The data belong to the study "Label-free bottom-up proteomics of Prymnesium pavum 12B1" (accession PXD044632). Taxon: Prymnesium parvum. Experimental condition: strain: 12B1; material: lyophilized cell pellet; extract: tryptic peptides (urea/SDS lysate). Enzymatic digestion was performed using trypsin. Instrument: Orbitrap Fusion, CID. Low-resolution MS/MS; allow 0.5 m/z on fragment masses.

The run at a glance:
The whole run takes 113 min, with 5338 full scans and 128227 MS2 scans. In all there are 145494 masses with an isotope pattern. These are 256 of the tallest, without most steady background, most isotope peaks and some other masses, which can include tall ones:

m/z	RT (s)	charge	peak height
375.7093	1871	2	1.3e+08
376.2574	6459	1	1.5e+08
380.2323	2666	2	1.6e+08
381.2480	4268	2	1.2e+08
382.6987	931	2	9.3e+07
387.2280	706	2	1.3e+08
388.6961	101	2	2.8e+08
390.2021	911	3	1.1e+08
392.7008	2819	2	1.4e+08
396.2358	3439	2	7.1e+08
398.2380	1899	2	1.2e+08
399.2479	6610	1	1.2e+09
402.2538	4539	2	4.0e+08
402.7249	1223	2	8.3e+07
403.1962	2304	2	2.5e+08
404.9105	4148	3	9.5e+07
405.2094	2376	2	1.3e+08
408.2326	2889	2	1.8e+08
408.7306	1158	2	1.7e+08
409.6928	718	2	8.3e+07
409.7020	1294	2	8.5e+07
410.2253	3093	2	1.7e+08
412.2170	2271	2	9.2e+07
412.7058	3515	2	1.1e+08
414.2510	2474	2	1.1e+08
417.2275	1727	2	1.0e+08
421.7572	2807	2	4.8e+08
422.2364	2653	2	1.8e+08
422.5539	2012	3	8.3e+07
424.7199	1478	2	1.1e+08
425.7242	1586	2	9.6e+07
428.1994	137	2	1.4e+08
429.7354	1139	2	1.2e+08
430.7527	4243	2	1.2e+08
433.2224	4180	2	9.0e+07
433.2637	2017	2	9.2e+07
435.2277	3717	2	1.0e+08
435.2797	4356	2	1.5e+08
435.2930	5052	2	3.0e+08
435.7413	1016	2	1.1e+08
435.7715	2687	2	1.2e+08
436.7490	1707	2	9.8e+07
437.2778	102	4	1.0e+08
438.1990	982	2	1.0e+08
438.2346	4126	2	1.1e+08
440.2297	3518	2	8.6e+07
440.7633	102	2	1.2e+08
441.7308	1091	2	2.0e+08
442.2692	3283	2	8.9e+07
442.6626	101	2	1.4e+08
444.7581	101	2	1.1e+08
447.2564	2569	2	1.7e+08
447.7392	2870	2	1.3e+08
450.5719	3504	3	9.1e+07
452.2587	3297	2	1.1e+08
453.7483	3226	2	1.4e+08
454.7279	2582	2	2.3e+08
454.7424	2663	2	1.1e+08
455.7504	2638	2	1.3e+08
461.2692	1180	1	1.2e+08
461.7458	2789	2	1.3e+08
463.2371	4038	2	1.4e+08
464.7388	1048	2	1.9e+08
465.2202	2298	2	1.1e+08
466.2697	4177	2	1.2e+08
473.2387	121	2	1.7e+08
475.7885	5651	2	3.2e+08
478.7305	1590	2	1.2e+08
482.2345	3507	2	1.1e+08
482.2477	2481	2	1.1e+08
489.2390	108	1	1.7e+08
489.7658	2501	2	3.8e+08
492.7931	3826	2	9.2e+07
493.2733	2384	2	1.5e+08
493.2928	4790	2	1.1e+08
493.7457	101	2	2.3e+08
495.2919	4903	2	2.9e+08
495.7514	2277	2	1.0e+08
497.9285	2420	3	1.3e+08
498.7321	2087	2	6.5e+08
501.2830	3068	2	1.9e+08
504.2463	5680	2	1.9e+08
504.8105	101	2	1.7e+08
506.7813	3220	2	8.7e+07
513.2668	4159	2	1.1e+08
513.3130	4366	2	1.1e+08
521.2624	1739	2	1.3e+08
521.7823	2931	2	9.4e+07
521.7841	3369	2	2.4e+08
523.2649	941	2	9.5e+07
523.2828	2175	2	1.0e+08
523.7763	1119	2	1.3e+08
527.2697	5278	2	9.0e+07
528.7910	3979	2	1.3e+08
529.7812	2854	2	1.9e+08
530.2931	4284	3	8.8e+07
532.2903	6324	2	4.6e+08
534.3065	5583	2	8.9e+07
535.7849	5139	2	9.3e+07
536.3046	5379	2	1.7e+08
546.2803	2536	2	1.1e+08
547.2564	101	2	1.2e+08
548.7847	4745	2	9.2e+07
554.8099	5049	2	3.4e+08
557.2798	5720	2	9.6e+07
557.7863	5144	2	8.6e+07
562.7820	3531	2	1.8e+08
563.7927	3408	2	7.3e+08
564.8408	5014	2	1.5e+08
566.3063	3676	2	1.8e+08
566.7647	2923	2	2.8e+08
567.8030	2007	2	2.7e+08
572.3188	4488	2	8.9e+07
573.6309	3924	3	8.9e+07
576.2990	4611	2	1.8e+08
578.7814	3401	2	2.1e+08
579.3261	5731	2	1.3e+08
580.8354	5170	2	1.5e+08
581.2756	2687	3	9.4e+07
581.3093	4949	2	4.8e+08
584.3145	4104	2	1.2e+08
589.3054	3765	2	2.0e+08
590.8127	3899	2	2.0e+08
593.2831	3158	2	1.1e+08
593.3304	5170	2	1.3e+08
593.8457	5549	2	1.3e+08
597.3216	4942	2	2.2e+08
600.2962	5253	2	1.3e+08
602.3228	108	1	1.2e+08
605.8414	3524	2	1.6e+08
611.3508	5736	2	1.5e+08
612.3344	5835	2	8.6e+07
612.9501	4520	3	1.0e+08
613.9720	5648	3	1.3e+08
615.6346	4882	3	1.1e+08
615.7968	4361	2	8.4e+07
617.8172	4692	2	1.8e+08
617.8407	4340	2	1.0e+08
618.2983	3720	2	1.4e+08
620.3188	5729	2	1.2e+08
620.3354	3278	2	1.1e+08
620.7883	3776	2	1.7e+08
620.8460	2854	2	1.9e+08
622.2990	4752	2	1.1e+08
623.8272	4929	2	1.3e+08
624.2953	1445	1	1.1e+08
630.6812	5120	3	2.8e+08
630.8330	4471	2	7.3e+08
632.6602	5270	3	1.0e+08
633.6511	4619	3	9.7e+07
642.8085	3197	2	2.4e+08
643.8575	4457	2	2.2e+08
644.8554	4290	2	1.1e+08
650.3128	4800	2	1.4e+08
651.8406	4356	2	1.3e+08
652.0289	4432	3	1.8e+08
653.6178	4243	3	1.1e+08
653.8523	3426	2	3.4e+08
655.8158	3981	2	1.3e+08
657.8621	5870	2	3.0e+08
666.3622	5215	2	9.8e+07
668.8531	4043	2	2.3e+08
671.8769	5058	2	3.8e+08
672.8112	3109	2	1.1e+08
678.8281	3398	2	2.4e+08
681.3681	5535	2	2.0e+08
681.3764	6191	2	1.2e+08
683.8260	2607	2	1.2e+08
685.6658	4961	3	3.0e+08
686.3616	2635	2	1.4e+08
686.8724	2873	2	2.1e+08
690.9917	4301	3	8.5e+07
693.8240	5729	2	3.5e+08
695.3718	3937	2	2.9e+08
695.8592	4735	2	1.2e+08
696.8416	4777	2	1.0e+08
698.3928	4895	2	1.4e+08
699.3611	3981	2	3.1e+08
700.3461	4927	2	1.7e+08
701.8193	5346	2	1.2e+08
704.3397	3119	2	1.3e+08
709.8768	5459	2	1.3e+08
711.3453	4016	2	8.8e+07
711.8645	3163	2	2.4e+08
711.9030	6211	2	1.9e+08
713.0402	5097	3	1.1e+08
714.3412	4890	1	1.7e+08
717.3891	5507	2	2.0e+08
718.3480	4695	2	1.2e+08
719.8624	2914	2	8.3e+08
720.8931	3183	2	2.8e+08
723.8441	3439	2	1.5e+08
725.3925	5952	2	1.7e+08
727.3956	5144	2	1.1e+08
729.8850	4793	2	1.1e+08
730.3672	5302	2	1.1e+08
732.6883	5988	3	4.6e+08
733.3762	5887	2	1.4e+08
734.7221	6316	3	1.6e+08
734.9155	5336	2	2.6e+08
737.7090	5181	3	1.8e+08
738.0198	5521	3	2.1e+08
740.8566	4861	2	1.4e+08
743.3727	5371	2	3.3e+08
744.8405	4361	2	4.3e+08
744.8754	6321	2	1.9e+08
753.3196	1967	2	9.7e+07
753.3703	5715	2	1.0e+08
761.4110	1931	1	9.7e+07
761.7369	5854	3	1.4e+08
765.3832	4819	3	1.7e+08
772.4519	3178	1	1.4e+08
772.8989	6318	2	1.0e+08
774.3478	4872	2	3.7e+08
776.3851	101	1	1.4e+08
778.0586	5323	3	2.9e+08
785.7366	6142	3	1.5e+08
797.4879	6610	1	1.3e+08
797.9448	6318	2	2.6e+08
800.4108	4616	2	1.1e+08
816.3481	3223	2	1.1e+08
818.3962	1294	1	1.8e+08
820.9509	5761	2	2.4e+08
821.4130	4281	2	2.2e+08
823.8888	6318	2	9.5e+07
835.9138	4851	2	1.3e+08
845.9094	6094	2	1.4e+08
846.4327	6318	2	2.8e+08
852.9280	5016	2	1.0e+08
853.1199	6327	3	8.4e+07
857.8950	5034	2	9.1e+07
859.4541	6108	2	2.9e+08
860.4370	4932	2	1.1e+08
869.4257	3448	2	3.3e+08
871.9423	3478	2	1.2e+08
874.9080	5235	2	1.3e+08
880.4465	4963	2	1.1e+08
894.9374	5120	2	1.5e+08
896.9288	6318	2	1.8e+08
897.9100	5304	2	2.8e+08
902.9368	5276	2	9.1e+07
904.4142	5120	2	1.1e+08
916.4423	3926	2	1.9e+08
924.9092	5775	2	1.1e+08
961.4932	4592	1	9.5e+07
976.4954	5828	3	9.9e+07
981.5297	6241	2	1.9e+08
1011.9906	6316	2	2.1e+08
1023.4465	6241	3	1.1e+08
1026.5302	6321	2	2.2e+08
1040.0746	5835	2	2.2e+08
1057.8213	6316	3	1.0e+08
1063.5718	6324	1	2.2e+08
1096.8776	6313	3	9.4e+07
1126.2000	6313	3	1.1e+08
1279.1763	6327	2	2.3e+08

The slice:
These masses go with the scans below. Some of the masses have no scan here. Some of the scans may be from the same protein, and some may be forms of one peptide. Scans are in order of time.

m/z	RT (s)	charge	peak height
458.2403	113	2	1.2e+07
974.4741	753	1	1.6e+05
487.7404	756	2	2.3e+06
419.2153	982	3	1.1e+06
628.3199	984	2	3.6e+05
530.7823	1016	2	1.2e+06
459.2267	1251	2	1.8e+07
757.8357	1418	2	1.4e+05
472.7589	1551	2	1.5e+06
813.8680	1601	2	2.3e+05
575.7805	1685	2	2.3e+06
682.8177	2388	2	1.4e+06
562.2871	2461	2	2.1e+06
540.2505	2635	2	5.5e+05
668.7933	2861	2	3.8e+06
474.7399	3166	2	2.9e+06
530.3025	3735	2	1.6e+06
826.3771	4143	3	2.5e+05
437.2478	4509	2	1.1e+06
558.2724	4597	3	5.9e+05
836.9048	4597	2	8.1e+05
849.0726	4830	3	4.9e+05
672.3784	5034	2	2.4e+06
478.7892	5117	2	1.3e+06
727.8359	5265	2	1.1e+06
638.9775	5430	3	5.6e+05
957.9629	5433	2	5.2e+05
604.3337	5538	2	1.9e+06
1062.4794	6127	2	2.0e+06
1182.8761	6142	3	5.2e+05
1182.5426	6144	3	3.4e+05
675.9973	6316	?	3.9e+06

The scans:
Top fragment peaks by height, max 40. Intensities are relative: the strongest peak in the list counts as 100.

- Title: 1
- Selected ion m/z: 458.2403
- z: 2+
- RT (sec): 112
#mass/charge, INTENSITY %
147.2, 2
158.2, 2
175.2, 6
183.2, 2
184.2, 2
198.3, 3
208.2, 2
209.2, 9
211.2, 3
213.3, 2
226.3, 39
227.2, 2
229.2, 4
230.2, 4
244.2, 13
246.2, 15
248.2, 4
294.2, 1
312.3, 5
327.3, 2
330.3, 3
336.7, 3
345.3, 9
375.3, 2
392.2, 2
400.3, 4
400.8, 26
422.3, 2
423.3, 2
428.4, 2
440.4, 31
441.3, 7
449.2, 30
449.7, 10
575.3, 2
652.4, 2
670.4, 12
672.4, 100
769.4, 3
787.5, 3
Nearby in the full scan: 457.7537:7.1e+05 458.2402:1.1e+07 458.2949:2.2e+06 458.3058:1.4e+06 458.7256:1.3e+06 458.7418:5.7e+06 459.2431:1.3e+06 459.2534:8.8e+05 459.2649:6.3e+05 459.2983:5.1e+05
Match: DKPAEEVK, secure, 99%
Marked peaks: 672.4 is y6, 226.3 is b2-H2O, 449.2 is parent-H2O++, 400.8 is y7++, 246.2 is y2, 244.2 is b2, 670.4 is b6, 229.2 is y2-NH3, 769.4 is b7, 336.7 is y6++, 147.2 is y1, 575.3 is y5, 652.4 is b6-H2O, 375.3 is y3

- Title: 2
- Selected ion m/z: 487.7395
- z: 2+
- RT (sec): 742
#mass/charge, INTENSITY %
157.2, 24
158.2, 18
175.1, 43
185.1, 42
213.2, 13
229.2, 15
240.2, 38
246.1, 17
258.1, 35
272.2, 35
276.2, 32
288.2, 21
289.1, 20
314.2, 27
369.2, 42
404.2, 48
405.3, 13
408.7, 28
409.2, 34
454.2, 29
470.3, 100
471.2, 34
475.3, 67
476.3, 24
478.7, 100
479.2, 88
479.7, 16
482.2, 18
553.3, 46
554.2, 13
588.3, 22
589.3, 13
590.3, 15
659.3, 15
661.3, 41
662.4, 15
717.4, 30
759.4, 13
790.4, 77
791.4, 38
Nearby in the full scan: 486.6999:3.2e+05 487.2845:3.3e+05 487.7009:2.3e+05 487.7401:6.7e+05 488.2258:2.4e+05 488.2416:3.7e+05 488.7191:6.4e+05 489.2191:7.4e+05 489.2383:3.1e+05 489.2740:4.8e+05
Match: EQELAQEK, probable, 90%
Marked peaks: 478.7 is parent-H2O++, 475.3 is y4, 404.2 is y3, 553.3 is b5-H2O, 369.2 is b3-H2O, 240.2 is b2-H2O, 258.1 is b2, 276.2 is y2, 717.4 is y6, 476.3 is y4 isotope, 588.3 is y5, 482.2 is b4-H2O, 405.3 is y3 isotope

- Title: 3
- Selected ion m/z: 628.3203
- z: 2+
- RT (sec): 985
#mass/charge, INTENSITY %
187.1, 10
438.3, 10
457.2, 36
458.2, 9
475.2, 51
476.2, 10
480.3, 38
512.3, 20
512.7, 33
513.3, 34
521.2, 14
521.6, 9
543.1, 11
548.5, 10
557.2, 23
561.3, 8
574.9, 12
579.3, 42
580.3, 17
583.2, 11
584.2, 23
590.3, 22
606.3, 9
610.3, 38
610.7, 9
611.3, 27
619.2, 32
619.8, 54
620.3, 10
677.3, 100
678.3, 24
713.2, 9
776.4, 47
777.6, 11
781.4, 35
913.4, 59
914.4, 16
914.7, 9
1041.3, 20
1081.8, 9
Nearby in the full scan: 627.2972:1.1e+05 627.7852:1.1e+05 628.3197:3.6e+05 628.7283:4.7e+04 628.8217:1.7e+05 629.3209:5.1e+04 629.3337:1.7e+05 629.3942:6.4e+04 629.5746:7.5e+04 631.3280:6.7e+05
Match: TLQHVSDQATR, secure, 99%
Marked peaks: 677.3 is y6, 913.4 is y8, 619.8 is parent-H2O++, 475.2 is y4, 776.4 is y7, 579.3 is b5, 480.3 is b4, 457.2 is y8++ or y4-H2O, 781.4 is b7, 678.3 is y6 isotope, 590.3 is y5, 512.3 is y9-H2O++, 580.3 is b5 isotope, 914.4 is y8 isotope, 521.2 is y9++, 777.6 is y7 isotope, 476.2 is y4 isotope, 187.1 is a2, 561.3 is b5-H2O

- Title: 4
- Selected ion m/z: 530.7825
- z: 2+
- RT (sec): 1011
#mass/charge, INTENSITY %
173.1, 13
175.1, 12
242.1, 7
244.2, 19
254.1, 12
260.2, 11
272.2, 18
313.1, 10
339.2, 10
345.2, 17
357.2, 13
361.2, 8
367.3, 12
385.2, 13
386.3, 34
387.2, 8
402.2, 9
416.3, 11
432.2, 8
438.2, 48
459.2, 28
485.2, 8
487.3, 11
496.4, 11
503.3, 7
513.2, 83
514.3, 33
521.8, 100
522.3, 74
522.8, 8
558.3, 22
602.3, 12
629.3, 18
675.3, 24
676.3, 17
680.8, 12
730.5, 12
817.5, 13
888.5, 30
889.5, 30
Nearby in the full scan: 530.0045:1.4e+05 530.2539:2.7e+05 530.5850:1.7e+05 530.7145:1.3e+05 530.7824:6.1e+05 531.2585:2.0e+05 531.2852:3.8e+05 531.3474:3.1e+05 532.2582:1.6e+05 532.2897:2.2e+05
Match: TASATAVGGTPK, secure, 99%
Marked peaks: 521.8 is parent-H2O++, 888.5 is y10, 459.2 is y5, 558.3 is y6, 244.2 is y2, 629.3 is y7, 345.2 is y3, 817.5 is b10, 173.1 is b2, 385.2 is y4-NH3, 602.3 is b7, 730.5 is y8, 260.2 is b3, 313.1 is b4-H2O, 402.2 is y4, 432.2 is b5, 485.2 is b6-H2O, 503.3 is b6, 242.1 is b3-H2O

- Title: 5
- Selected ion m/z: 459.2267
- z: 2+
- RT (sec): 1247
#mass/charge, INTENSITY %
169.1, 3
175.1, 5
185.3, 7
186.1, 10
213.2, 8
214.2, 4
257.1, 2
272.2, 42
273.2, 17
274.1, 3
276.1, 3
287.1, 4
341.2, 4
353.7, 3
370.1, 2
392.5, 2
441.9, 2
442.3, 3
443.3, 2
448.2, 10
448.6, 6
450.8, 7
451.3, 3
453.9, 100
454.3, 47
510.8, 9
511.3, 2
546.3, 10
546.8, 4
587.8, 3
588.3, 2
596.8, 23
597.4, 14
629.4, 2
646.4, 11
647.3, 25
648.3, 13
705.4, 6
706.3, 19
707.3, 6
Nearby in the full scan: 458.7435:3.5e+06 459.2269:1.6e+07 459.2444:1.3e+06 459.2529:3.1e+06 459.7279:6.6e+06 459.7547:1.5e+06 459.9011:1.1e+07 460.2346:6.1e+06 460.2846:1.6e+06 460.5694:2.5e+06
Match: none found

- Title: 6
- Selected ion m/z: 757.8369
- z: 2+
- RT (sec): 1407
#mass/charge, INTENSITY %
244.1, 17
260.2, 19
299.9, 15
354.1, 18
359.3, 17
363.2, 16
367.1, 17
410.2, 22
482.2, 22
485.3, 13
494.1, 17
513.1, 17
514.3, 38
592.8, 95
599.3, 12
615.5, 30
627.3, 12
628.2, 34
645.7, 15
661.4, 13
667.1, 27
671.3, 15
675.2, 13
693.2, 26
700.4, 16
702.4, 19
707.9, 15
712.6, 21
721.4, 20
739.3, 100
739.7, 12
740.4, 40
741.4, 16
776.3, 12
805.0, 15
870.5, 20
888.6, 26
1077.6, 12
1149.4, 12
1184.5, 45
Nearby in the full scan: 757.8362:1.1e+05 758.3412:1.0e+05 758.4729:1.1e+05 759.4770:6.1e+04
Match: SDGAPAGANEPSDAAGK, probable, 90%
Marked peaks: 592.8 is y13++, 1184.5 is y13, 628.2 is y14++, 888.6 is y9, 410.2 is b5-H2O, 870.5 is b10, 260.2 is b3, 627.3 is b8

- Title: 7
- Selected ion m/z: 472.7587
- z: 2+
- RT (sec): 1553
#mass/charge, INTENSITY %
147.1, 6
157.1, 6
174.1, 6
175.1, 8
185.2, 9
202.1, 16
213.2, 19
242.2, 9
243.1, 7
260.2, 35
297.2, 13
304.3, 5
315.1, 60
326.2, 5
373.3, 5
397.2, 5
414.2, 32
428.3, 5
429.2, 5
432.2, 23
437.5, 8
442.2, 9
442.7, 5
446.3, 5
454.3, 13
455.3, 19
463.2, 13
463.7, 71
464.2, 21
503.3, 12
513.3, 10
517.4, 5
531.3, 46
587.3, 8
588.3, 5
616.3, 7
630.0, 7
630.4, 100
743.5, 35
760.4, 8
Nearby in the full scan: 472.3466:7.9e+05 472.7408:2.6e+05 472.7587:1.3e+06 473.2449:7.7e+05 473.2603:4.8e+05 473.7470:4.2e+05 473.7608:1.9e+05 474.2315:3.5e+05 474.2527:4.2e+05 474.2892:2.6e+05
Match: NSIVVQER, secure, 99%
Marked peaks: 630.4 is y5, 463.7 is parent-H2O++, 315.1 is b3, 531.3 is y4, 743.5 is y6, 414.2 is b4, 432.2 is y3, 202.1 is b2, 297.2 is b3-H2O, 513.3 is b5, 175.1 is y1, 174.1 is a2, 157.1 is y1-H2O, 304.3 is y2, 397.2 is b4-NH3

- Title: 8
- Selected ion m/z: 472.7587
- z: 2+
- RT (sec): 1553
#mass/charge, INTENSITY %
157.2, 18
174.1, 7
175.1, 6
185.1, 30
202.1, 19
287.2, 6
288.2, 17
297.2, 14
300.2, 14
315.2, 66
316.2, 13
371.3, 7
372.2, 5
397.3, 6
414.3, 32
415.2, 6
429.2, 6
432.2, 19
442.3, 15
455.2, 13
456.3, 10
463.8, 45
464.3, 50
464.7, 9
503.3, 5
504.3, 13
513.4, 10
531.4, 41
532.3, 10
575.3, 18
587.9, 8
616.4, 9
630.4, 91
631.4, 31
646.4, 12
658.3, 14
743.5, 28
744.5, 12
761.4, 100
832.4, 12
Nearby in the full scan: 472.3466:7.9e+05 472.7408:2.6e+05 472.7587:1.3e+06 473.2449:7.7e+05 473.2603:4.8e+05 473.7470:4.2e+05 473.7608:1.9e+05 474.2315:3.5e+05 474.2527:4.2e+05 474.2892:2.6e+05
The same precursor as scan 7 and at about the same time. Shared peaks include scan 7's b3, b4, b5, y1, y3, y4, y5 and y6.
Match: NSIVVQER, secure, 99%
Marked peaks: 630.4 is y5, 315.2 is b3, 463.8 is parent-H2O++, 531.4 is y4, 414.3 is b4, 631.4 is y5 isotope, 185.1 is b2-NH3, 743.5 is y6, 432.2 is y3, 202.1 is b2, 157.2 is y1-H2O, 297.2 is b3-H2O, 744.5 is y6 isotope, 532.3 is y4 isotope, 513.4 is b5, 174.1 is a2, 175.1 is y1, 397.3 is b4-NH3

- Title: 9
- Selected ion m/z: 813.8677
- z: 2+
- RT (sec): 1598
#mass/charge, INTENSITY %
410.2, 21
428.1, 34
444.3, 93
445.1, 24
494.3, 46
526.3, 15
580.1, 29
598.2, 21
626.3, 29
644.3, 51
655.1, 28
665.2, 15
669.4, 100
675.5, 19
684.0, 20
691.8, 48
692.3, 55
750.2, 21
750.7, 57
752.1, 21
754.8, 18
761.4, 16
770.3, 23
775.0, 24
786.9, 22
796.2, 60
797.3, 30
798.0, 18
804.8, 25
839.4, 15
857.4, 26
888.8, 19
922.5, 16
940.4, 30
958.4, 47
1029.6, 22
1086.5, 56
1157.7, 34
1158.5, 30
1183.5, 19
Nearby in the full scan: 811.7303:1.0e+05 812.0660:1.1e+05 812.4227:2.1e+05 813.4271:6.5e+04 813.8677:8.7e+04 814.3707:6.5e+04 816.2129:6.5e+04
Match: EDPQAGGDSTPQPTAR, secure, 99%
Marked peaks: 669.4 is y6, 444.3 is y4, 1086.5 is y11, 692.3 is y14++, 958.4 is b10, 1157.7 is y12, 1158.5 is y12 isotope, 940.4 is b10-H2O, 580.1 is b6-H2O, 655.1 is b7, 857.4 is b9 or y8, 804.8 is parent-H2O++, 445.1 is y4 isotope, 770.3 is b8 or y7, 1029.6 is y10, 598.2 is b6, 1183.5 is b12, 839.4 is b9-H2O

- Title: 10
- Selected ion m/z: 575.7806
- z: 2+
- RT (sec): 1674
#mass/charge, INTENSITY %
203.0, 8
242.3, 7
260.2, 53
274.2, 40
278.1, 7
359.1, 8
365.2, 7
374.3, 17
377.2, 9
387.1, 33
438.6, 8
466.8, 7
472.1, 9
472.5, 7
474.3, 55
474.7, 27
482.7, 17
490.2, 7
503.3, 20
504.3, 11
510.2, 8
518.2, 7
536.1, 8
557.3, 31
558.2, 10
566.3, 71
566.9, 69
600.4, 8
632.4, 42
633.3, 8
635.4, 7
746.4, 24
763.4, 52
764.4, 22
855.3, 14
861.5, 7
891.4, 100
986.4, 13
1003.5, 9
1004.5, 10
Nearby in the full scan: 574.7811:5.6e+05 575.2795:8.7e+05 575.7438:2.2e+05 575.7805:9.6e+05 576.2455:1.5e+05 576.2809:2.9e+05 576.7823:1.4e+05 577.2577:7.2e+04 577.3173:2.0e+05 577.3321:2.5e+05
Match: MSGGSMKPDLK, probable, 95%
Marked peaks: 891.4 is b9, 566.3 is parent-H2O++, 260.2 is y2, 986.4 is b10-H2O, 1004.5 is b10, 472.1 is y4, 510.2 is y10++, 600.4 is y5, 438.6 is y8++, 242.3 is y2-H2O, 466.8 is y9++

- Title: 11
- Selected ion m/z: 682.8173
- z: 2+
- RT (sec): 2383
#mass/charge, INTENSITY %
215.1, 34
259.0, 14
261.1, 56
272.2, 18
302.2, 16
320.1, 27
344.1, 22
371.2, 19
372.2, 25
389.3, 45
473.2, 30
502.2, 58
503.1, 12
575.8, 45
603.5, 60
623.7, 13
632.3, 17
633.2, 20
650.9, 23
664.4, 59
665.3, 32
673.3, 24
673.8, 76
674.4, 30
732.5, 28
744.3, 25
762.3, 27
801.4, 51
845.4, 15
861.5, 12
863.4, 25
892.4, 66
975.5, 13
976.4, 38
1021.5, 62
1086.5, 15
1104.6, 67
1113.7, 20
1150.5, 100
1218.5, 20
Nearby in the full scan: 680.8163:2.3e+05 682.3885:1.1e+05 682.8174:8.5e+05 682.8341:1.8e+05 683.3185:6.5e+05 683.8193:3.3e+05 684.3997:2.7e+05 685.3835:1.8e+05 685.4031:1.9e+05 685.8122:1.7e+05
Match: TLEEC[+57.0215]ETLQNK, secure, 99%
Marked peaks: 1150.5 is y9, 673.8 is parent-H2O++, 1104.6 is b9, 892.4 is y7, 1021.5 is y8, 603.5 is y5, 502.2 is y4, 261.1 is y2, 575.8 is y9++, 389.3 is y3, 976.4 is b8, 215.1 is b2, 473.2 is b4, 732.5 is y6, 762.3 is b6, 744.3 is b6-H2O, 863.4 is b7, 372.2 is y3-NH3, 344.1 is b3, 1218.5 is b10, 633.2 is b5, 371.2 is y3-H2O, 632.3 is y10++, 302.2 is y5++, 1086.5 is b9-H2O, 845.4 is b7-H2O, 503.1 is y4 isotope

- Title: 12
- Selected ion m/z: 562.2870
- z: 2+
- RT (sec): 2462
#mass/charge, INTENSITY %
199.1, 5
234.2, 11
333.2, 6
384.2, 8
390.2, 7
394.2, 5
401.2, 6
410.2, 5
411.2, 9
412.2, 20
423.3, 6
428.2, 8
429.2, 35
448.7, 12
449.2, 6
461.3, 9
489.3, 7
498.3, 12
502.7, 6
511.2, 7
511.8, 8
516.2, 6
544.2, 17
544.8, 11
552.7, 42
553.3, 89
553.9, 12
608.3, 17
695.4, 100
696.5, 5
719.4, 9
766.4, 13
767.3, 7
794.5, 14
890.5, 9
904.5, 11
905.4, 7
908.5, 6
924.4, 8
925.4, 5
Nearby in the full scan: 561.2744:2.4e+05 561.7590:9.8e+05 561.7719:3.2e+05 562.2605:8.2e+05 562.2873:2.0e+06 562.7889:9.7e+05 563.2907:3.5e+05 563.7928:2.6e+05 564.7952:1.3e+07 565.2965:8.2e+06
Match: AGSNVSFQVSK, secure, 99%
Marked peaks: 695.4 is y6, 553.3 is parent-H2O++, 429.2 is b5, 412.2 is b5-NH3, 608.3 is y5, 794.5 is y7, 498.3 is y9++ or b6-H2O, 234.2 is y2, 411.2 is b5-H2O, 461.3 is y4, 890.5 is b9, 333.2 is y3, 401.2 is a5, 908.5 is y8, 516.2 is b6, 696.5 is y6 isotope

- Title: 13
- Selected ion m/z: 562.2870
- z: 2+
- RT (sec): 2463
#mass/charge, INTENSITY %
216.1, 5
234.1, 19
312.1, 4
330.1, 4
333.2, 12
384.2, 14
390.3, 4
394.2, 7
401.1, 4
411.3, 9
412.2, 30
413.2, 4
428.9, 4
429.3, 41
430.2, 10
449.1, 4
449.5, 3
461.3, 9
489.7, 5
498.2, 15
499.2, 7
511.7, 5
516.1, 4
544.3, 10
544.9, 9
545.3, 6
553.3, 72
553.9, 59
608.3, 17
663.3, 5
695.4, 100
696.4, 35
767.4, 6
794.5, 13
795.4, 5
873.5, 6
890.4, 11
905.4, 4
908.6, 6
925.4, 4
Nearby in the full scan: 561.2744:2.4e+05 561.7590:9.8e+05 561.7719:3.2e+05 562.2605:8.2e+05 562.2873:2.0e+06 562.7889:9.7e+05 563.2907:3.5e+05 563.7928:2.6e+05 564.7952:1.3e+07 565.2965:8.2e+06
The same precursor as scan 12 and at about the same time. Shared peaks include scan 12's b9, y2, y3, y4, y5, y6, y7 and y8.
Match: AGSNVSFQVSK, secure, 99%
Marked peaks: 695.4 is y6, 553.3 is parent-H2O++, 429.3 is b5, 696.4 is y6 isotope, 412.2 is b5-NH3, 234.1 is y2, 608.3 is y5, 498.2 is b6-H2O or y9++, 794.5 is y7, 333.2 is y3, 890.4 is b9, 430.2 is b5 isotope, 411.3 is b5-H2O, 461.3 is y4, 908.6 is y8, 873.5 is b9-NH3, 663.3 is b7, 795.4 is y7 isotope, 330.1 is b4, 312.1 is b4-H2O, 413.2 is b5-NH3 isotope, 516.1 is b6

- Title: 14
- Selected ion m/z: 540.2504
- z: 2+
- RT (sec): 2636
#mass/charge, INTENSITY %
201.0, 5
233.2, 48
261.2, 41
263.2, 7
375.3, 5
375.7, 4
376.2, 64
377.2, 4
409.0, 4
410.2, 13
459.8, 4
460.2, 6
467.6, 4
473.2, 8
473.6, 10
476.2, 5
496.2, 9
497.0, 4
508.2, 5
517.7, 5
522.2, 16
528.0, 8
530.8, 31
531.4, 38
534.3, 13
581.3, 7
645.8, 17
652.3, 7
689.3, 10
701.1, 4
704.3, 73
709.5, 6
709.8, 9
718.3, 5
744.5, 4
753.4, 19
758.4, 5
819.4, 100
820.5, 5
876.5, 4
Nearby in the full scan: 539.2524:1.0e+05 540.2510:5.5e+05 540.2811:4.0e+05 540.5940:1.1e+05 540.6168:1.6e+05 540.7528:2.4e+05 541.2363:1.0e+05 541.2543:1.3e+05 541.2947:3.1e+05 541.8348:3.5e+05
Match: FLDPSESER, secure, 98%
Marked peaks: 819.4 is y7, 704.3 is y6, 376.2 is b3, 233.2 is a2, 261.2 is b2, 531.4 is parent-H2O++, 410.2 is y7++, 689.3 is b6, 473.2 is b4, 758.4 is b7-H2O, 820.5 is y7 isotope, 377.2 is b3 isotope

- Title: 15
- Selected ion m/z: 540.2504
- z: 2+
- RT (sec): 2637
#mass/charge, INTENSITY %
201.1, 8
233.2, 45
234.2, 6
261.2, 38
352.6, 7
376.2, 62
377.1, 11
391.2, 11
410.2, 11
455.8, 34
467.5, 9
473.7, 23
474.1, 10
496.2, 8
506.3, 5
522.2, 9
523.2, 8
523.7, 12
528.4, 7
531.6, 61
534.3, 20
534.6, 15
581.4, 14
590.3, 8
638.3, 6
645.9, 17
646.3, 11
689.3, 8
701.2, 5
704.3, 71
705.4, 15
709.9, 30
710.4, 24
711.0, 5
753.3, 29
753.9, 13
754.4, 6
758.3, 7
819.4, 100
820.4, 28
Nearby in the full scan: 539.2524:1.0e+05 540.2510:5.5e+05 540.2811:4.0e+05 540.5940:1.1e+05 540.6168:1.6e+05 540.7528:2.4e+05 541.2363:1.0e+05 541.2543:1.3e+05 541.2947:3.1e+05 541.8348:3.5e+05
The same precursor as scan 14 and at about the same time. Shared peaks include scan 14's b2, b3, b6, y6, y7 and y7++.
Match: FLDPSESER, probable, 95%
Marked peaks: 819.4 is y7, 704.3 is y6, 376.2 is b3, 531.6 is parent-H2O++, 233.2 is a2, 261.2 is b2, 820.4 is y7 isotope, 705.4 is y6 isotope, 391.2 is y3, 410.2 is y7++, 377.1 is b3 isotope, 590.3 is y5-NH3, 689.3 is b6, 352.6 is y6++, 758.3 is b7-H2O

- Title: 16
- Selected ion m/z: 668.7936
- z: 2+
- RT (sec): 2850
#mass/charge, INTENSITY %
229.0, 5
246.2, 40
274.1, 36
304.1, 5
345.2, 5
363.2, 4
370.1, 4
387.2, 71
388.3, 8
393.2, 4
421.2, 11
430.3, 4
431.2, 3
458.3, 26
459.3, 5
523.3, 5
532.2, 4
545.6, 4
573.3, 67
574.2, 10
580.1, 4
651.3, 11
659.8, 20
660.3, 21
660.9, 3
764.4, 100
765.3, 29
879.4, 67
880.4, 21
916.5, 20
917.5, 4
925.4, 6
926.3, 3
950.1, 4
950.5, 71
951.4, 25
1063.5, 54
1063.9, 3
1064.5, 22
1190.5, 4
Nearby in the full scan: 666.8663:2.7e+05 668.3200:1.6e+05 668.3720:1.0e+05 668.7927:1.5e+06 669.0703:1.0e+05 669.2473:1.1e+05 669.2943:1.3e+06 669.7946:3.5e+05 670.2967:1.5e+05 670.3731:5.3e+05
Match: C[+57.0215]LLADPSGC[+57.0215]SEK, secure, 99%
Marked peaks: 764.4 is y7, 387.2 is b3, 950.5 is y9, 573.3 is b5, 879.4 is y8, 1063.5 is y10, 246.2 is a2, 274.1 is b2, 765.3 is y7 isotope, 458.3 is b4, 951.4 is y9 isotope, 880.4 is y8 isotope, 659.8 is parent-H2O++, 574.2 is b5 isotope, 388.3 is b3 isotope, 345.2 is y3-H2O, 523.3 is y4, 459.3 is b4 isotope, 532.2 is y10++, 370.1 is b3-NH3, 363.2 is y3, 430.3 is a4, 1190.5 is b11

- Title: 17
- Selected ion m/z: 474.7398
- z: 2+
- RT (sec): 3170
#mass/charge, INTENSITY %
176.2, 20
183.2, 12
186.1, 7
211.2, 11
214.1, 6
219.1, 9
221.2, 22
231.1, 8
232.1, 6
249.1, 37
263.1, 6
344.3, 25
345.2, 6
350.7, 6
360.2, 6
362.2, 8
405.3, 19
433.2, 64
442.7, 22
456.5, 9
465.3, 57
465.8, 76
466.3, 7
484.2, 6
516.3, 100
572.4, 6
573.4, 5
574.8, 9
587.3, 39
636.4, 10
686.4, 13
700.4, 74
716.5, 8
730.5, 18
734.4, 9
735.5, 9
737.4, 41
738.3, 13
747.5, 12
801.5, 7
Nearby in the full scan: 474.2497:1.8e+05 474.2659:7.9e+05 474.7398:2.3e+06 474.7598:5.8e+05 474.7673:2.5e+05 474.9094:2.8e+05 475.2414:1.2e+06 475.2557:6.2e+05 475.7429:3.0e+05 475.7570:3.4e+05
Match: FTLAPEDR, favoured, 80%
Marked peaks: 516.3 is y4, 465.8 is parent-H2O++, 700.4 is y6, 433.2 is b4, 587.3 is y5, 249.1 is b2, 344.3 is b3-H2O, 221.2 is a2, 405.3 is a4, 231.1 is b2-H2O, 362.2 is b3, 801.5 is y7, 350.7 is y6++

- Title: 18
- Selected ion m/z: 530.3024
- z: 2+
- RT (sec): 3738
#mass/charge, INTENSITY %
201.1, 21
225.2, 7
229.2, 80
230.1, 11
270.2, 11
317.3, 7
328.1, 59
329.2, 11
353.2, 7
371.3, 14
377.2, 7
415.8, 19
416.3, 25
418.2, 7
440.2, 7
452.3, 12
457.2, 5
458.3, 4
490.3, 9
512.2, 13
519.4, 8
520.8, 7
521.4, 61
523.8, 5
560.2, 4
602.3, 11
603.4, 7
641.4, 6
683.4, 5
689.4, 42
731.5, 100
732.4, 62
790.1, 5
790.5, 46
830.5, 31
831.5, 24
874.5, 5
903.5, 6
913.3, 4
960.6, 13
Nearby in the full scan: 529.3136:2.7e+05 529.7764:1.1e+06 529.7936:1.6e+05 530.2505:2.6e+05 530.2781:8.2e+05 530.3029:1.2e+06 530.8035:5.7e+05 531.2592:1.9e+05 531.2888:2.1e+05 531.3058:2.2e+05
Match: VGLTSADVGIK, uncertain, 50%; alternatively VGITSADVGIK, uncertain, 50%
Marked peaks (top candidate): 521.4 is parent-H2O++, 790.5 is y8, 689.4 is y7, 416.3 is y4, 371.3 is b4, 960.6 is y10, 452.3 is y9++, 602.3 is y6, 270.2 is b3, 440.2 is b5-H2O, 353.2 is b4-H2O, 317.3 is y3, 903.5 is y9, 458.3 is b5

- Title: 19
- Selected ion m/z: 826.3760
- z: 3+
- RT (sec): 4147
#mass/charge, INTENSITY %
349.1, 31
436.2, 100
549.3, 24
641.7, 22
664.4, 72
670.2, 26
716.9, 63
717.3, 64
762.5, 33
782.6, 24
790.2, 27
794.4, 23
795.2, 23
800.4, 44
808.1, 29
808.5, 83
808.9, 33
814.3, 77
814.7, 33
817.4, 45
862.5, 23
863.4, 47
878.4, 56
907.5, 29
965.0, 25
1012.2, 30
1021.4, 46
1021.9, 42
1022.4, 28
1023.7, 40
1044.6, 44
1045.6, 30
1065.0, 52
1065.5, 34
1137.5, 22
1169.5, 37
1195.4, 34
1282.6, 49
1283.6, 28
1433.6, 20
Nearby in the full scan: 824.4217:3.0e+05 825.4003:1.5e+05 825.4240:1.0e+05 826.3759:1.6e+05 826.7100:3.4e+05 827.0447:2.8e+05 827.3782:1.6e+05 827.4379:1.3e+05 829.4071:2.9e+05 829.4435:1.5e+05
Match: SALAATTHDDDAISTEDVDISSSR, probable, 90%
Marked peaks: 436.2 is y4, 664.4 is y6, 878.4 is y8, 1065.0 is b21++, 1282.6 is b13, 1021.4 is b20++, 800.4 is b16++, 1169.5 is b12, 1195.4 is y11 or y23++, 349.1 is y3, 907.5 is b18++, 1283.6 is b13 isotope, 965.0 is b19++, 549.3 is y5, 641.7 is b13++

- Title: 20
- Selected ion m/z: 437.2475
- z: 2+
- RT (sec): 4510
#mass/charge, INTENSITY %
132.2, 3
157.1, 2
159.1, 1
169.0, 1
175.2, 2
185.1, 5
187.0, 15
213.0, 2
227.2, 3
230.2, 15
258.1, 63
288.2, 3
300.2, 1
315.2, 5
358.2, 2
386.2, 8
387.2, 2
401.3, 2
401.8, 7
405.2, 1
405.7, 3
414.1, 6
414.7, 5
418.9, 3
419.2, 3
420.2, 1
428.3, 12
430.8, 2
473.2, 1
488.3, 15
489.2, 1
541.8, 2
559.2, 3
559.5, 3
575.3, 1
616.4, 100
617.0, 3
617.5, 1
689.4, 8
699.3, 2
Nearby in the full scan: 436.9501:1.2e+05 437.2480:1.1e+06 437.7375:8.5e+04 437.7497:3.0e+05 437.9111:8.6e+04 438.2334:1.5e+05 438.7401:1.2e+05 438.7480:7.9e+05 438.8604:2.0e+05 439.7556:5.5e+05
Match: AWGASLLR, secure, 99%
Marked peaks: 616.4 is y6, 258.1 is b2, 230.2 is a2, 488.3 is y4, 428.3 is parent-H2O++, 386.2 is b4, 401.8 is y7++, 315.2 is b3, 288.2 is y2, 401.3 is y3, 175.2 is y1, 358.2 is a4, 157.1 is y1-H2O, 387.2 is b4 isotope, 489.2 is y4 isotope, 473.2 is b5, 159.1 is imm W

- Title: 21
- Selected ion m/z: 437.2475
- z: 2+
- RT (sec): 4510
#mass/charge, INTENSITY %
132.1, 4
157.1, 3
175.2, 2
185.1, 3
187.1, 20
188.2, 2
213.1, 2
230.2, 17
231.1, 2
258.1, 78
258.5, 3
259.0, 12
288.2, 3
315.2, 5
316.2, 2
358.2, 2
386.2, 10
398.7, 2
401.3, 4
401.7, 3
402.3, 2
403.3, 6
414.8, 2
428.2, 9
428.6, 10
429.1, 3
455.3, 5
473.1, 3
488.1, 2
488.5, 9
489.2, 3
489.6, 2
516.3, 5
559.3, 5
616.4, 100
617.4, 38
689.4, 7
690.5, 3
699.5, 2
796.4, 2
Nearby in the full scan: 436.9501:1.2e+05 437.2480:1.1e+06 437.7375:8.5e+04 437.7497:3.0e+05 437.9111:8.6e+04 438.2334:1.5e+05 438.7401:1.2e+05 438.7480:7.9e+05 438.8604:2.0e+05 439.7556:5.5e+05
Same precursor as scan 20 and at about the same time. The peaks in common include scan 20's b3, b4, b5, y1, y2, y3, y4 and y6.
Match: AWGASLLR, secure, 99%
Marked peaks: 616.4 is y6, 258.1 is b2, 617.4 is y6 isotope, 230.2 is a2, 386.2 is b4, 428.6 is parent-H2O++, 488.5 is y4, 559.3 is y5, 315.2 is b3, 455.3 is b5-H2O, 401.3 is y3, 288.2 is y2, 157.1 is y1-H2O, 473.1 is b5, 175.2 is y1, 699.5 is b7

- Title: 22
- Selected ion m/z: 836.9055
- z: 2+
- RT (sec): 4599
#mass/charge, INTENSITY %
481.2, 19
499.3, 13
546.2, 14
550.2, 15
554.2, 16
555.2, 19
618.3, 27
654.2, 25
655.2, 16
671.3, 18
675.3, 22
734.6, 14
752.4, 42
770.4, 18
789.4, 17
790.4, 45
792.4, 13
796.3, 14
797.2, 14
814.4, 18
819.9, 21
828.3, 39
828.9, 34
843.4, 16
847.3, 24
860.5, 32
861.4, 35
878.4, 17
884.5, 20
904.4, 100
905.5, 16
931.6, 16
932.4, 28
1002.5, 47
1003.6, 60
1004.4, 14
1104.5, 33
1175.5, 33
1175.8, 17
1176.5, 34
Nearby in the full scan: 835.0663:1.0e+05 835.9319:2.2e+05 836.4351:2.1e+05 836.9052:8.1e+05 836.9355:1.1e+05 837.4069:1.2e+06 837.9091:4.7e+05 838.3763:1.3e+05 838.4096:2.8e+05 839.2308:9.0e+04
Match: EAADNAVAAATAAAQEAK, probable, 90%
Marked peaks: 1002.5 is y11, 828.3 is parent-H2O++, 828.9 is parent-NH3++, 860.5 is y9, 654.2 is b7-NH3, 884.5 is b10, 555.2 is b6-NH3, 671.3 is b7, 789.4 is y8, 554.2 is b6-H2O, 931.6 is y10, 843.4 is y9-NH3, 796.3 is b9-NH3, 546.2 is y5

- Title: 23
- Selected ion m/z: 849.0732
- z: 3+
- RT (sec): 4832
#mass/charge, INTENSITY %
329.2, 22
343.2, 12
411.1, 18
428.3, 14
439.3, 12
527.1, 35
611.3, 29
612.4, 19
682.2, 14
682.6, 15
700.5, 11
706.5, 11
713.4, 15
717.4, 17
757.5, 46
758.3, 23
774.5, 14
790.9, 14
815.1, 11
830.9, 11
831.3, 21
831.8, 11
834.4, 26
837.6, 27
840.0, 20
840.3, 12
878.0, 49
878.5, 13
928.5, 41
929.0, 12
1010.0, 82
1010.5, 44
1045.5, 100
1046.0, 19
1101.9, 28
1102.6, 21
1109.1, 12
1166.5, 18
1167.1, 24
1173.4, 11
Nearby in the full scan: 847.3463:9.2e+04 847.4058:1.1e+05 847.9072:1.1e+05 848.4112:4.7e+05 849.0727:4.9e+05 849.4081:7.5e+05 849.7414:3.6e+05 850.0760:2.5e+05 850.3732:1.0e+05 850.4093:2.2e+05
Match: VNELAYTSSFGEYNPGGGKDQIAK, probable, 90%
Marked peaks: 1045.5 is y20++, 1010.0 is y19++, 878.0 is y17++, 928.5 is y18++, 527.1 is b5, 1101.9 is y21++, 834.4 is y16++, 1166.5 is y22++, 717.4 is y14++, 790.9 is y15++, 774.5 is b7-NH3, 878.5 is b8, 439.3 is b4-NH3, 343.2 is b3

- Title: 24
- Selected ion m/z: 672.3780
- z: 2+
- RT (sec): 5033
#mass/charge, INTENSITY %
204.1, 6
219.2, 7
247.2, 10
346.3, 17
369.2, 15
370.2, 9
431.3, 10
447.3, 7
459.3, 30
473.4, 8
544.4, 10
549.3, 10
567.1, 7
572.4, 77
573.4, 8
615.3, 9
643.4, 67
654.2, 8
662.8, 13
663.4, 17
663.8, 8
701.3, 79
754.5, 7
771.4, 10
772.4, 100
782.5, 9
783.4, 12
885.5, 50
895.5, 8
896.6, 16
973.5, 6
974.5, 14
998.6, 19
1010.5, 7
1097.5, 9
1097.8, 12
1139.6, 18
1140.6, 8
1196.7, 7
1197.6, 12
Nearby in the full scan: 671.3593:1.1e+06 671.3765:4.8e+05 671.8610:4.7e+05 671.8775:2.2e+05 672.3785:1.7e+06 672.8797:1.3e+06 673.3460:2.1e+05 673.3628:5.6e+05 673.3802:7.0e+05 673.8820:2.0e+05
Match: FVVLLAPQEAEK, secure, 99%
Marked peaks: 772.4 is y7, 701.3 is y6, 572.4 is b5, 643.4 is b6, 885.5 is y8, 459.3 is b4, 998.6 is y9, 346.3 is b3, 663.4 is parent-H2O++, 1097.8 is y10, 1197.6 is b11, 247.2 is b2, 544.4 is a5, 431.3 is a4, 549.3 is y10++, 573.4 is b5 isotope, 754.5 is y7-H2O, 1196.7 is y11, 219.2 is a2

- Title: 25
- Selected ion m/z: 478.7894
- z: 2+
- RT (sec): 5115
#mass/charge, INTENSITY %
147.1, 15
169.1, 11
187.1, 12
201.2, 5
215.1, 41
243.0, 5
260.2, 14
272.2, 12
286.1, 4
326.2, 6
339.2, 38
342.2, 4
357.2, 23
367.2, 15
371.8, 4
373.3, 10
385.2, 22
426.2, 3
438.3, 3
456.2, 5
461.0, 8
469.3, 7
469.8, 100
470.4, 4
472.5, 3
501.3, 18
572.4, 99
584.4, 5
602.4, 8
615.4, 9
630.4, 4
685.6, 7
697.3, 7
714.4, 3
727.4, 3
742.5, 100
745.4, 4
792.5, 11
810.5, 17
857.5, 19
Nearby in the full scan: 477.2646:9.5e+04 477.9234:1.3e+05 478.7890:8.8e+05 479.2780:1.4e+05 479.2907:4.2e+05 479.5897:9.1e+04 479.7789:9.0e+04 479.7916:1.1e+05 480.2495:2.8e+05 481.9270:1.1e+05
Match: VDLGAVAALK, favoured, 70%; alternatively VDGLAVAALK, outside chance, 20%
Marked peaks (top candidate): 742.5 is y8, 469.8 is parent-H2O++, 572.4 is y6, 215.1 is b2, 357.2 is a4, 385.2 is b4, 857.5 is y9, 501.3 is y5, 810.5 is b9, 367.2 is b4-H2O, 147.1 is y1, 260.2 is y2, 187.1 is a2, 792.5 is b9-H2O, 697.3 is b8, 456.2 is b5, 371.8 is y8++, 438.3 is b5-H2O

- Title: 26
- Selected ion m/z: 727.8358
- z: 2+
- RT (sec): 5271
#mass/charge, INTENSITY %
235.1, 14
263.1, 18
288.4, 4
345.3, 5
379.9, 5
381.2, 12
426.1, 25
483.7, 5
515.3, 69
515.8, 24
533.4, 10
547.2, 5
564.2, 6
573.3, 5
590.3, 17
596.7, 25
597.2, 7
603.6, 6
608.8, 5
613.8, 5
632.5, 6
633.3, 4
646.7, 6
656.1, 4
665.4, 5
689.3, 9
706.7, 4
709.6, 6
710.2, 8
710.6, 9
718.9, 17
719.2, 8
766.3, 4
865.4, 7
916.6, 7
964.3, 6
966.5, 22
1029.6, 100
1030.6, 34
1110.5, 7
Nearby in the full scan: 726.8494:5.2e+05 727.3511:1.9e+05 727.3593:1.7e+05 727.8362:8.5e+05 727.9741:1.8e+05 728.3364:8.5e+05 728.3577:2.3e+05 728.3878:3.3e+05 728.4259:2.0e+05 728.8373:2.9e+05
Match: DFYPGGEVGGMGLR, secure, 99%
Marked peaks: 1029.6 is y11, 515.3 is y5-H2O or y11++, 1030.6 is y11 isotope, 426.1 is b3, 596.7 is y12++, 263.1 is b2, 718.9 is parent-H2O++, 590.3 is y6, 235.1 is a2, 533.4 is y5, 689.3 is y7, 865.4 is b8, 1110.5 is b11, 345.3 is y3, 573.3 is y6-NH3, 288.4 is y2, 766.3 is b7

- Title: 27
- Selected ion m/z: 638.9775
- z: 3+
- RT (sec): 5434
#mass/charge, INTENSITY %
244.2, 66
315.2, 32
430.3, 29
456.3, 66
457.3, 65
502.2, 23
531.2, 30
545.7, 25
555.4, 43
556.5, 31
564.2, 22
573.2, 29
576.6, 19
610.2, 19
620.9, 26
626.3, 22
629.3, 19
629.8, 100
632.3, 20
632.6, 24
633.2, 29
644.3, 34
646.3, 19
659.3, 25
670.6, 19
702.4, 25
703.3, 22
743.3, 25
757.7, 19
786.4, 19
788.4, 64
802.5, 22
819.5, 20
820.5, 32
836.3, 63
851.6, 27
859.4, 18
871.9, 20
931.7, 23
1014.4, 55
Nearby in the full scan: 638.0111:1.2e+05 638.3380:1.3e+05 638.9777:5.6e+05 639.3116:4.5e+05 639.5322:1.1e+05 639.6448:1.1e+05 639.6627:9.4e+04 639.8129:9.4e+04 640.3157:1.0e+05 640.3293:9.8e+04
Match: TAEAEAALEQLEQTDAPK, secure, 99%
Marked peaks: 244.2 is y2, 788.4 is y7, 836.3 is b16++, 1014.4 is b10, 555.4 is b11-H2O++, 644.3 is b7, 315.2 is y3, 531.2 is y5, 430.3 is y4, 573.2 is b6, 633.2 is parent-H2O+++, 659.3 is y6, 743.3 is b14++, 502.2 is b5, 626.3 is b7-H2O, 564.2 is b11++, 871.9 is y16++

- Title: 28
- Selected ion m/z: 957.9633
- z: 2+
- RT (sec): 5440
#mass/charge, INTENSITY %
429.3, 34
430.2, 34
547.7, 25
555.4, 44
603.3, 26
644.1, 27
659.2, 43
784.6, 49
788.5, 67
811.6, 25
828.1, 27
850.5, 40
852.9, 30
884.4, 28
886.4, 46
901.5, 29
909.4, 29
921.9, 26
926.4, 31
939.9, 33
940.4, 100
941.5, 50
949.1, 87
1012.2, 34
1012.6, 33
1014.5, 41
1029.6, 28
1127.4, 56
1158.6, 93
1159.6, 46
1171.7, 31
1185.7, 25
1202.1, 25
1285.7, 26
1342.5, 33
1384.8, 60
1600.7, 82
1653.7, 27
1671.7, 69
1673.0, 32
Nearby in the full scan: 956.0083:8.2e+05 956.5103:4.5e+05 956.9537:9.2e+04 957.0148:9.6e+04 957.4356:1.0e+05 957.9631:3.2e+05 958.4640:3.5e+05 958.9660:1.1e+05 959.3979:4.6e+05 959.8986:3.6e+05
The same neutral mass as scan 27, at another charge and at about the same time. Shared peaks include scan 27's b7, b10, y4, y6 and y7.
Match: TAEAEAALEQLEQTDAPK, secure, 99%
Marked peaks: 1158.6 is y10, 949.1 is parent-H2O++, 1600.7 is b15, 1671.7 is b16, 788.5 is y7, 1384.8 is b13, 1127.4 is b11, 1159.6 is y10 isotope, 886.4 is b9, 555.4 is b6-H2O, 659.2 is y6, 1014.5 is b10, 430.2 is y4, 1342.5 is y12, 901.5 is y8, 884.4 is y8-NH3, 1029.6 is y9, 1653.7 is b16-H2O, 644.1 is b7

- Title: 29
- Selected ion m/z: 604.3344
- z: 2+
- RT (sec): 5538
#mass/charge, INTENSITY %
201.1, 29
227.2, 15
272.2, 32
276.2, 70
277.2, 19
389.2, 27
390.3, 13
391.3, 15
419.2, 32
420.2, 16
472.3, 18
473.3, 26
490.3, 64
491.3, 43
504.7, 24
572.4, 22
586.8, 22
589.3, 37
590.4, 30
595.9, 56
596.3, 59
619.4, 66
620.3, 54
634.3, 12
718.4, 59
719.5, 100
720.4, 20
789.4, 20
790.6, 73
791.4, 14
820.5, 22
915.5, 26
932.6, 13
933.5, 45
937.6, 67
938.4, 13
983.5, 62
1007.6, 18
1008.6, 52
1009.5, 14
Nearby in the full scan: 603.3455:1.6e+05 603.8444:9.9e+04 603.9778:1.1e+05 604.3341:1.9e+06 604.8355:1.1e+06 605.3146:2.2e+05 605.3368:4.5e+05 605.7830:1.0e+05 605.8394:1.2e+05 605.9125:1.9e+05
Match: SLAFAVETLTR, secure, 99%
Marked peaks: 276.2 is y2, 619.4 is y5, 490.3 is b5 or y4, 718.4 is y6, 589.3 is b6, 272.2 is b3, 419.2 is b4, 201.1 is b2, 389.2 is y3, 473.3 is y4-NH3, 789.4 is y7, 472.3 is b5-H2O or y4-H2O, 1007.6 is y9, 391.3 is a4, 932.6 is b9

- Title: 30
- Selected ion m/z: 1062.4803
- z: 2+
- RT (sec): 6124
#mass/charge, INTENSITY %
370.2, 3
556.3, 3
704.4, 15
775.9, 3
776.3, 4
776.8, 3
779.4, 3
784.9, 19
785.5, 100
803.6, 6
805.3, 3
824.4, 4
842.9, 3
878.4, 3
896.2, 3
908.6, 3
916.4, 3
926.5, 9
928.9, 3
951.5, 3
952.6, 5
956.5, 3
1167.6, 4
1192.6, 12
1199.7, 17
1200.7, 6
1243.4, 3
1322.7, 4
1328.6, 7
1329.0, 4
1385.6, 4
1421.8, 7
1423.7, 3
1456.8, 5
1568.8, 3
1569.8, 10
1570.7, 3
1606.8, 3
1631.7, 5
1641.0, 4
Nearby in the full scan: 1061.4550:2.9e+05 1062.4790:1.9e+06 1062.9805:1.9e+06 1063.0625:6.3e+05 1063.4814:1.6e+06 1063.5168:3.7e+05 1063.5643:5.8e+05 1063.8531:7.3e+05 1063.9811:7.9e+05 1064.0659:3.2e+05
Match: C[+39.9949]LLADPSGC[+57.0215]SEKEAEFLSK, uncertain, 40%
Marked peaks: 784.9 is y14++, 1167.6 is y10, 951.5 is y8, 805.3 is y7-H2O, 556.3 is b5, 1568.8 is y14, 779.4 is b8-H2O, 775.9 is y14-H2O++, 370.2 is b3

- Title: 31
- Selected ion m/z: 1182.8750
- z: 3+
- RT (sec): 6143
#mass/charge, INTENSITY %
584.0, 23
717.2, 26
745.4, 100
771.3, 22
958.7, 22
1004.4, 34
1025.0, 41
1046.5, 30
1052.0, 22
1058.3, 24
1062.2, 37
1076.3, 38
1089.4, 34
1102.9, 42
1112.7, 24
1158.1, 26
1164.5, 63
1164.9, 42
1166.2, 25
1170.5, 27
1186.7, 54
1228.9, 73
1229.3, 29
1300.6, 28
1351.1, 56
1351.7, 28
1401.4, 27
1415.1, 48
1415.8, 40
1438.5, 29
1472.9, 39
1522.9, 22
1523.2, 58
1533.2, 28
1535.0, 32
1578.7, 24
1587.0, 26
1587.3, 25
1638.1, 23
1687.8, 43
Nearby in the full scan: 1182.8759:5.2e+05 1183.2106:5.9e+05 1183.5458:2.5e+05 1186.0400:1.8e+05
Match: TAAEQTDGADEPTTYVHAPFSLGPC[+57.0215]ALPAEC[+57.0215]LR picked at isotope +1, probable, 90%
Marked peaks: 745.4 is y6, 1228.9 is b24++ or y22++, 1523.2 is y28++, 1351.1 is y24++, 1186.7 is y10, 1415.1 is y26++, 1687.8 is y15, 1472.9 is y27++, 1089.4 is y9 or b11, 1401.4 is b27++, 717.2 is b7, 1587.3 is y29++, 1052.0 is b20++

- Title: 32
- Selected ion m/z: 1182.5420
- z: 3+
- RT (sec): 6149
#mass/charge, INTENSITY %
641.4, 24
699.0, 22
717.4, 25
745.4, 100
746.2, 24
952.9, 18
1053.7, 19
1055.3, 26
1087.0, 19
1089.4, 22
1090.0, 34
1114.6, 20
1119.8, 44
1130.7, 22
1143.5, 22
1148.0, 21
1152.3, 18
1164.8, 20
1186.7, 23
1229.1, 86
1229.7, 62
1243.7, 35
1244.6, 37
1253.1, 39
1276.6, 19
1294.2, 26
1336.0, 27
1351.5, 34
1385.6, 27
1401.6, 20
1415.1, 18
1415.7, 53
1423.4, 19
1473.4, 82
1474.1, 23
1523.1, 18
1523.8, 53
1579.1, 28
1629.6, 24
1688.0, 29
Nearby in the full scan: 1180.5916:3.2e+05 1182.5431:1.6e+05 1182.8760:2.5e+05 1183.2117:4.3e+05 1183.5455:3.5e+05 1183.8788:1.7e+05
Match: TAAEQTDGADEPTTYVHAPFSLGPC[+57.0215]ALPAEC[+57.0215]LR, probable, 90%
Marked peaks: 745.4 is y6, 1229.1 is b24++ or y22++, 1243.7 is y11, 1351.5 is y24++, 1688.0 is y15, 717.4 is b7, 746.2 is y6 isotope, 1186.7 is y10, 1089.4 is b11, 1401.6 is b27++, 1152.3 is b22++, 1523.1 is y28++

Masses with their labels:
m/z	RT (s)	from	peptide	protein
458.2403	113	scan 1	DKPAEEVK	Thioredoxin domain-containing protein (A0AB34IC41)
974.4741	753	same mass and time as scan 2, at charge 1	EQELAQEK	-
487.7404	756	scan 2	EQELAQEK	-
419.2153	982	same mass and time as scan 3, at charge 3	TLQHVSDQATR	PH domain-containing protein (A0AB34JIN8)
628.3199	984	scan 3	TLQHVSDQATR	PH domain-containing protein (A0AB34JIN8)
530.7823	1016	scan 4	TASATAVGGTPK	Arf-GAP domain-containing protein (A0AB34IL59)
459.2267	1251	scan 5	unknown	-
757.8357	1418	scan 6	SDGAPAGANEPSDAAGK	non-specific serine/threonine protein kinase (A0AB34K9Q5)
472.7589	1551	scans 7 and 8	NSIVVQER	PH domain-containing protein (A0AB34JIN8)
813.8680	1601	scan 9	EDPQAGGDSTPQPTAR	non-specific serine/threonine protein kinase (A0AB34K9Q5)
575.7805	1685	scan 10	MSGGSMKPDLK	Thioredoxin domain-containing protein (A0AB34IC41)
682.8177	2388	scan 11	TLEEC[+57.0215]ETLQNK	Iron-sulfur cluster assembly protein (A0AB34J8W4)
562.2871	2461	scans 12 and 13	AGSNVSFQVSK	DNA/RNA-binding protein Alba-like domain-containing protein (A0AB34JZ72)
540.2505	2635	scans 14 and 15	FLDPSESER	Glutathione synthetase (A0AB34JDB8)
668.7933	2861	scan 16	C[+57.0215]LLADPSGC[+57.0215]SEK	Thioredoxin domain-containing protein (A0AB34IC41)
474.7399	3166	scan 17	FTLAPEDR (uncertain)	YncI copper-binding domain-containing protein (A0AB34J3F4), if the peptide is right
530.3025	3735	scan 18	VGLTSADVGIK (I or L uncertain)	histidine--tRNA ligase (A0AB34JIT4)
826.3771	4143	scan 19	SALAATTHDDDAISTEDVDISSSR	non-specific serine/threonine protein kinase (A0AB34K9Q5)
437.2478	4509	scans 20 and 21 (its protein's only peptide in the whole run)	AWGASLLR	Mitochondrial carrier protein (A0AB34IDY3) (rests on one peptide)
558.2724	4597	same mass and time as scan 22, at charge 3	EAADNAVAAATAAAQEAK	PH domain-containing protein (A0AB34JIN8)
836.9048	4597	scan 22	EAADNAVAAATAAAQEAK	PH domain-containing protein (A0AB34JIN8)
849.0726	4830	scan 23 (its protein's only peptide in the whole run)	VNELAYTSSFGEYNPGGGKDQIAK	Uncharacterized protein (A0AB34JDH5) (rests on one peptide)
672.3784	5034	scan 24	FVVLLAPQEAEK	histidine--tRNA ligase (A0AB34JIT4)
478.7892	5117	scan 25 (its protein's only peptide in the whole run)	VDLGAVAALK (uncertain)	Uncharacterized protein (A0AB34JR73), if the peptide is right (rests on one peptide)
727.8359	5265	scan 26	DFYPGGEVGGMGLR	histidine--tRNA ligase (A0AB34JIT4)
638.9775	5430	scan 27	TAEAEAALEQLEQTDAPK	PH domain-containing protein (A0AB34JIN8)
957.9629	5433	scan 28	TAEAEAALEQLEQTDAPK	PH domain-containing protein (A0AB34JIN8)
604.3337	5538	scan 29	SLAFAVETLTR	YncI copper-binding domain-containing protein (A0AB34J3F4)
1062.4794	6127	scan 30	C[+39.9949]LLADPSGC[+57.0215]SEKEAEFLSK (only a guess)	Thioredoxin domain-containing protein (A0AB34IC41), if the peptide is right
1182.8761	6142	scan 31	TAAEQTDGADEPTTYVHAPFSLGPC[+57.0215]ALPAEC[+57.0215]LR picked at isotope +1	Glutathione synthetase (A0AB34JDB8)
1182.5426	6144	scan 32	TAAEQTDGADEPTTYVHAPFSLGPC[+57.0215]ALPAEC[+57.0215]LR	Glutathione synthetase (A0AB34JDB8)
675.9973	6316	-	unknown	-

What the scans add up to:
- Scans 1, 10 and 16: 3 peptides of Thioredoxin domain-containing protein (AB1Y20_016992, A0AB34IC41). These scans cover residues 79-90, 100-107 and 116-126 of its 139 residues. Scan 30 may belong here too.
- Scans 3, 7, 8, 22, 27 and 28: 4 peptides of PH domain-containing protein (AB1Y20_022152, A0AB34JIN8). These scans cover residues 323-333, 337-362 and 365-382 of its 435 residues.
- Scans 6, 9 and 19: 3 peptides of non-specific serine/threonine protein kinase (AB1Y20_001499, A0AB34K9Q5). These scans cover residues 405-428, 723-738 and 780-796 of its 1130 residues.
- Scans 14, 15, 31 and 32: 2 peptides of Glutathione synthetase (AB1Y20_023191, A0AB34JDB8). These scans cover residues 82-114 and 389-397 of its 556 residues.
- Scans 18, 24 and 26: 3 peptides of histidine--tRNA ligase (AB1Y20_022429, A0AB34JIT4). These scans cover residues 70-83, 213-223 and 451-462 of its 492 residues.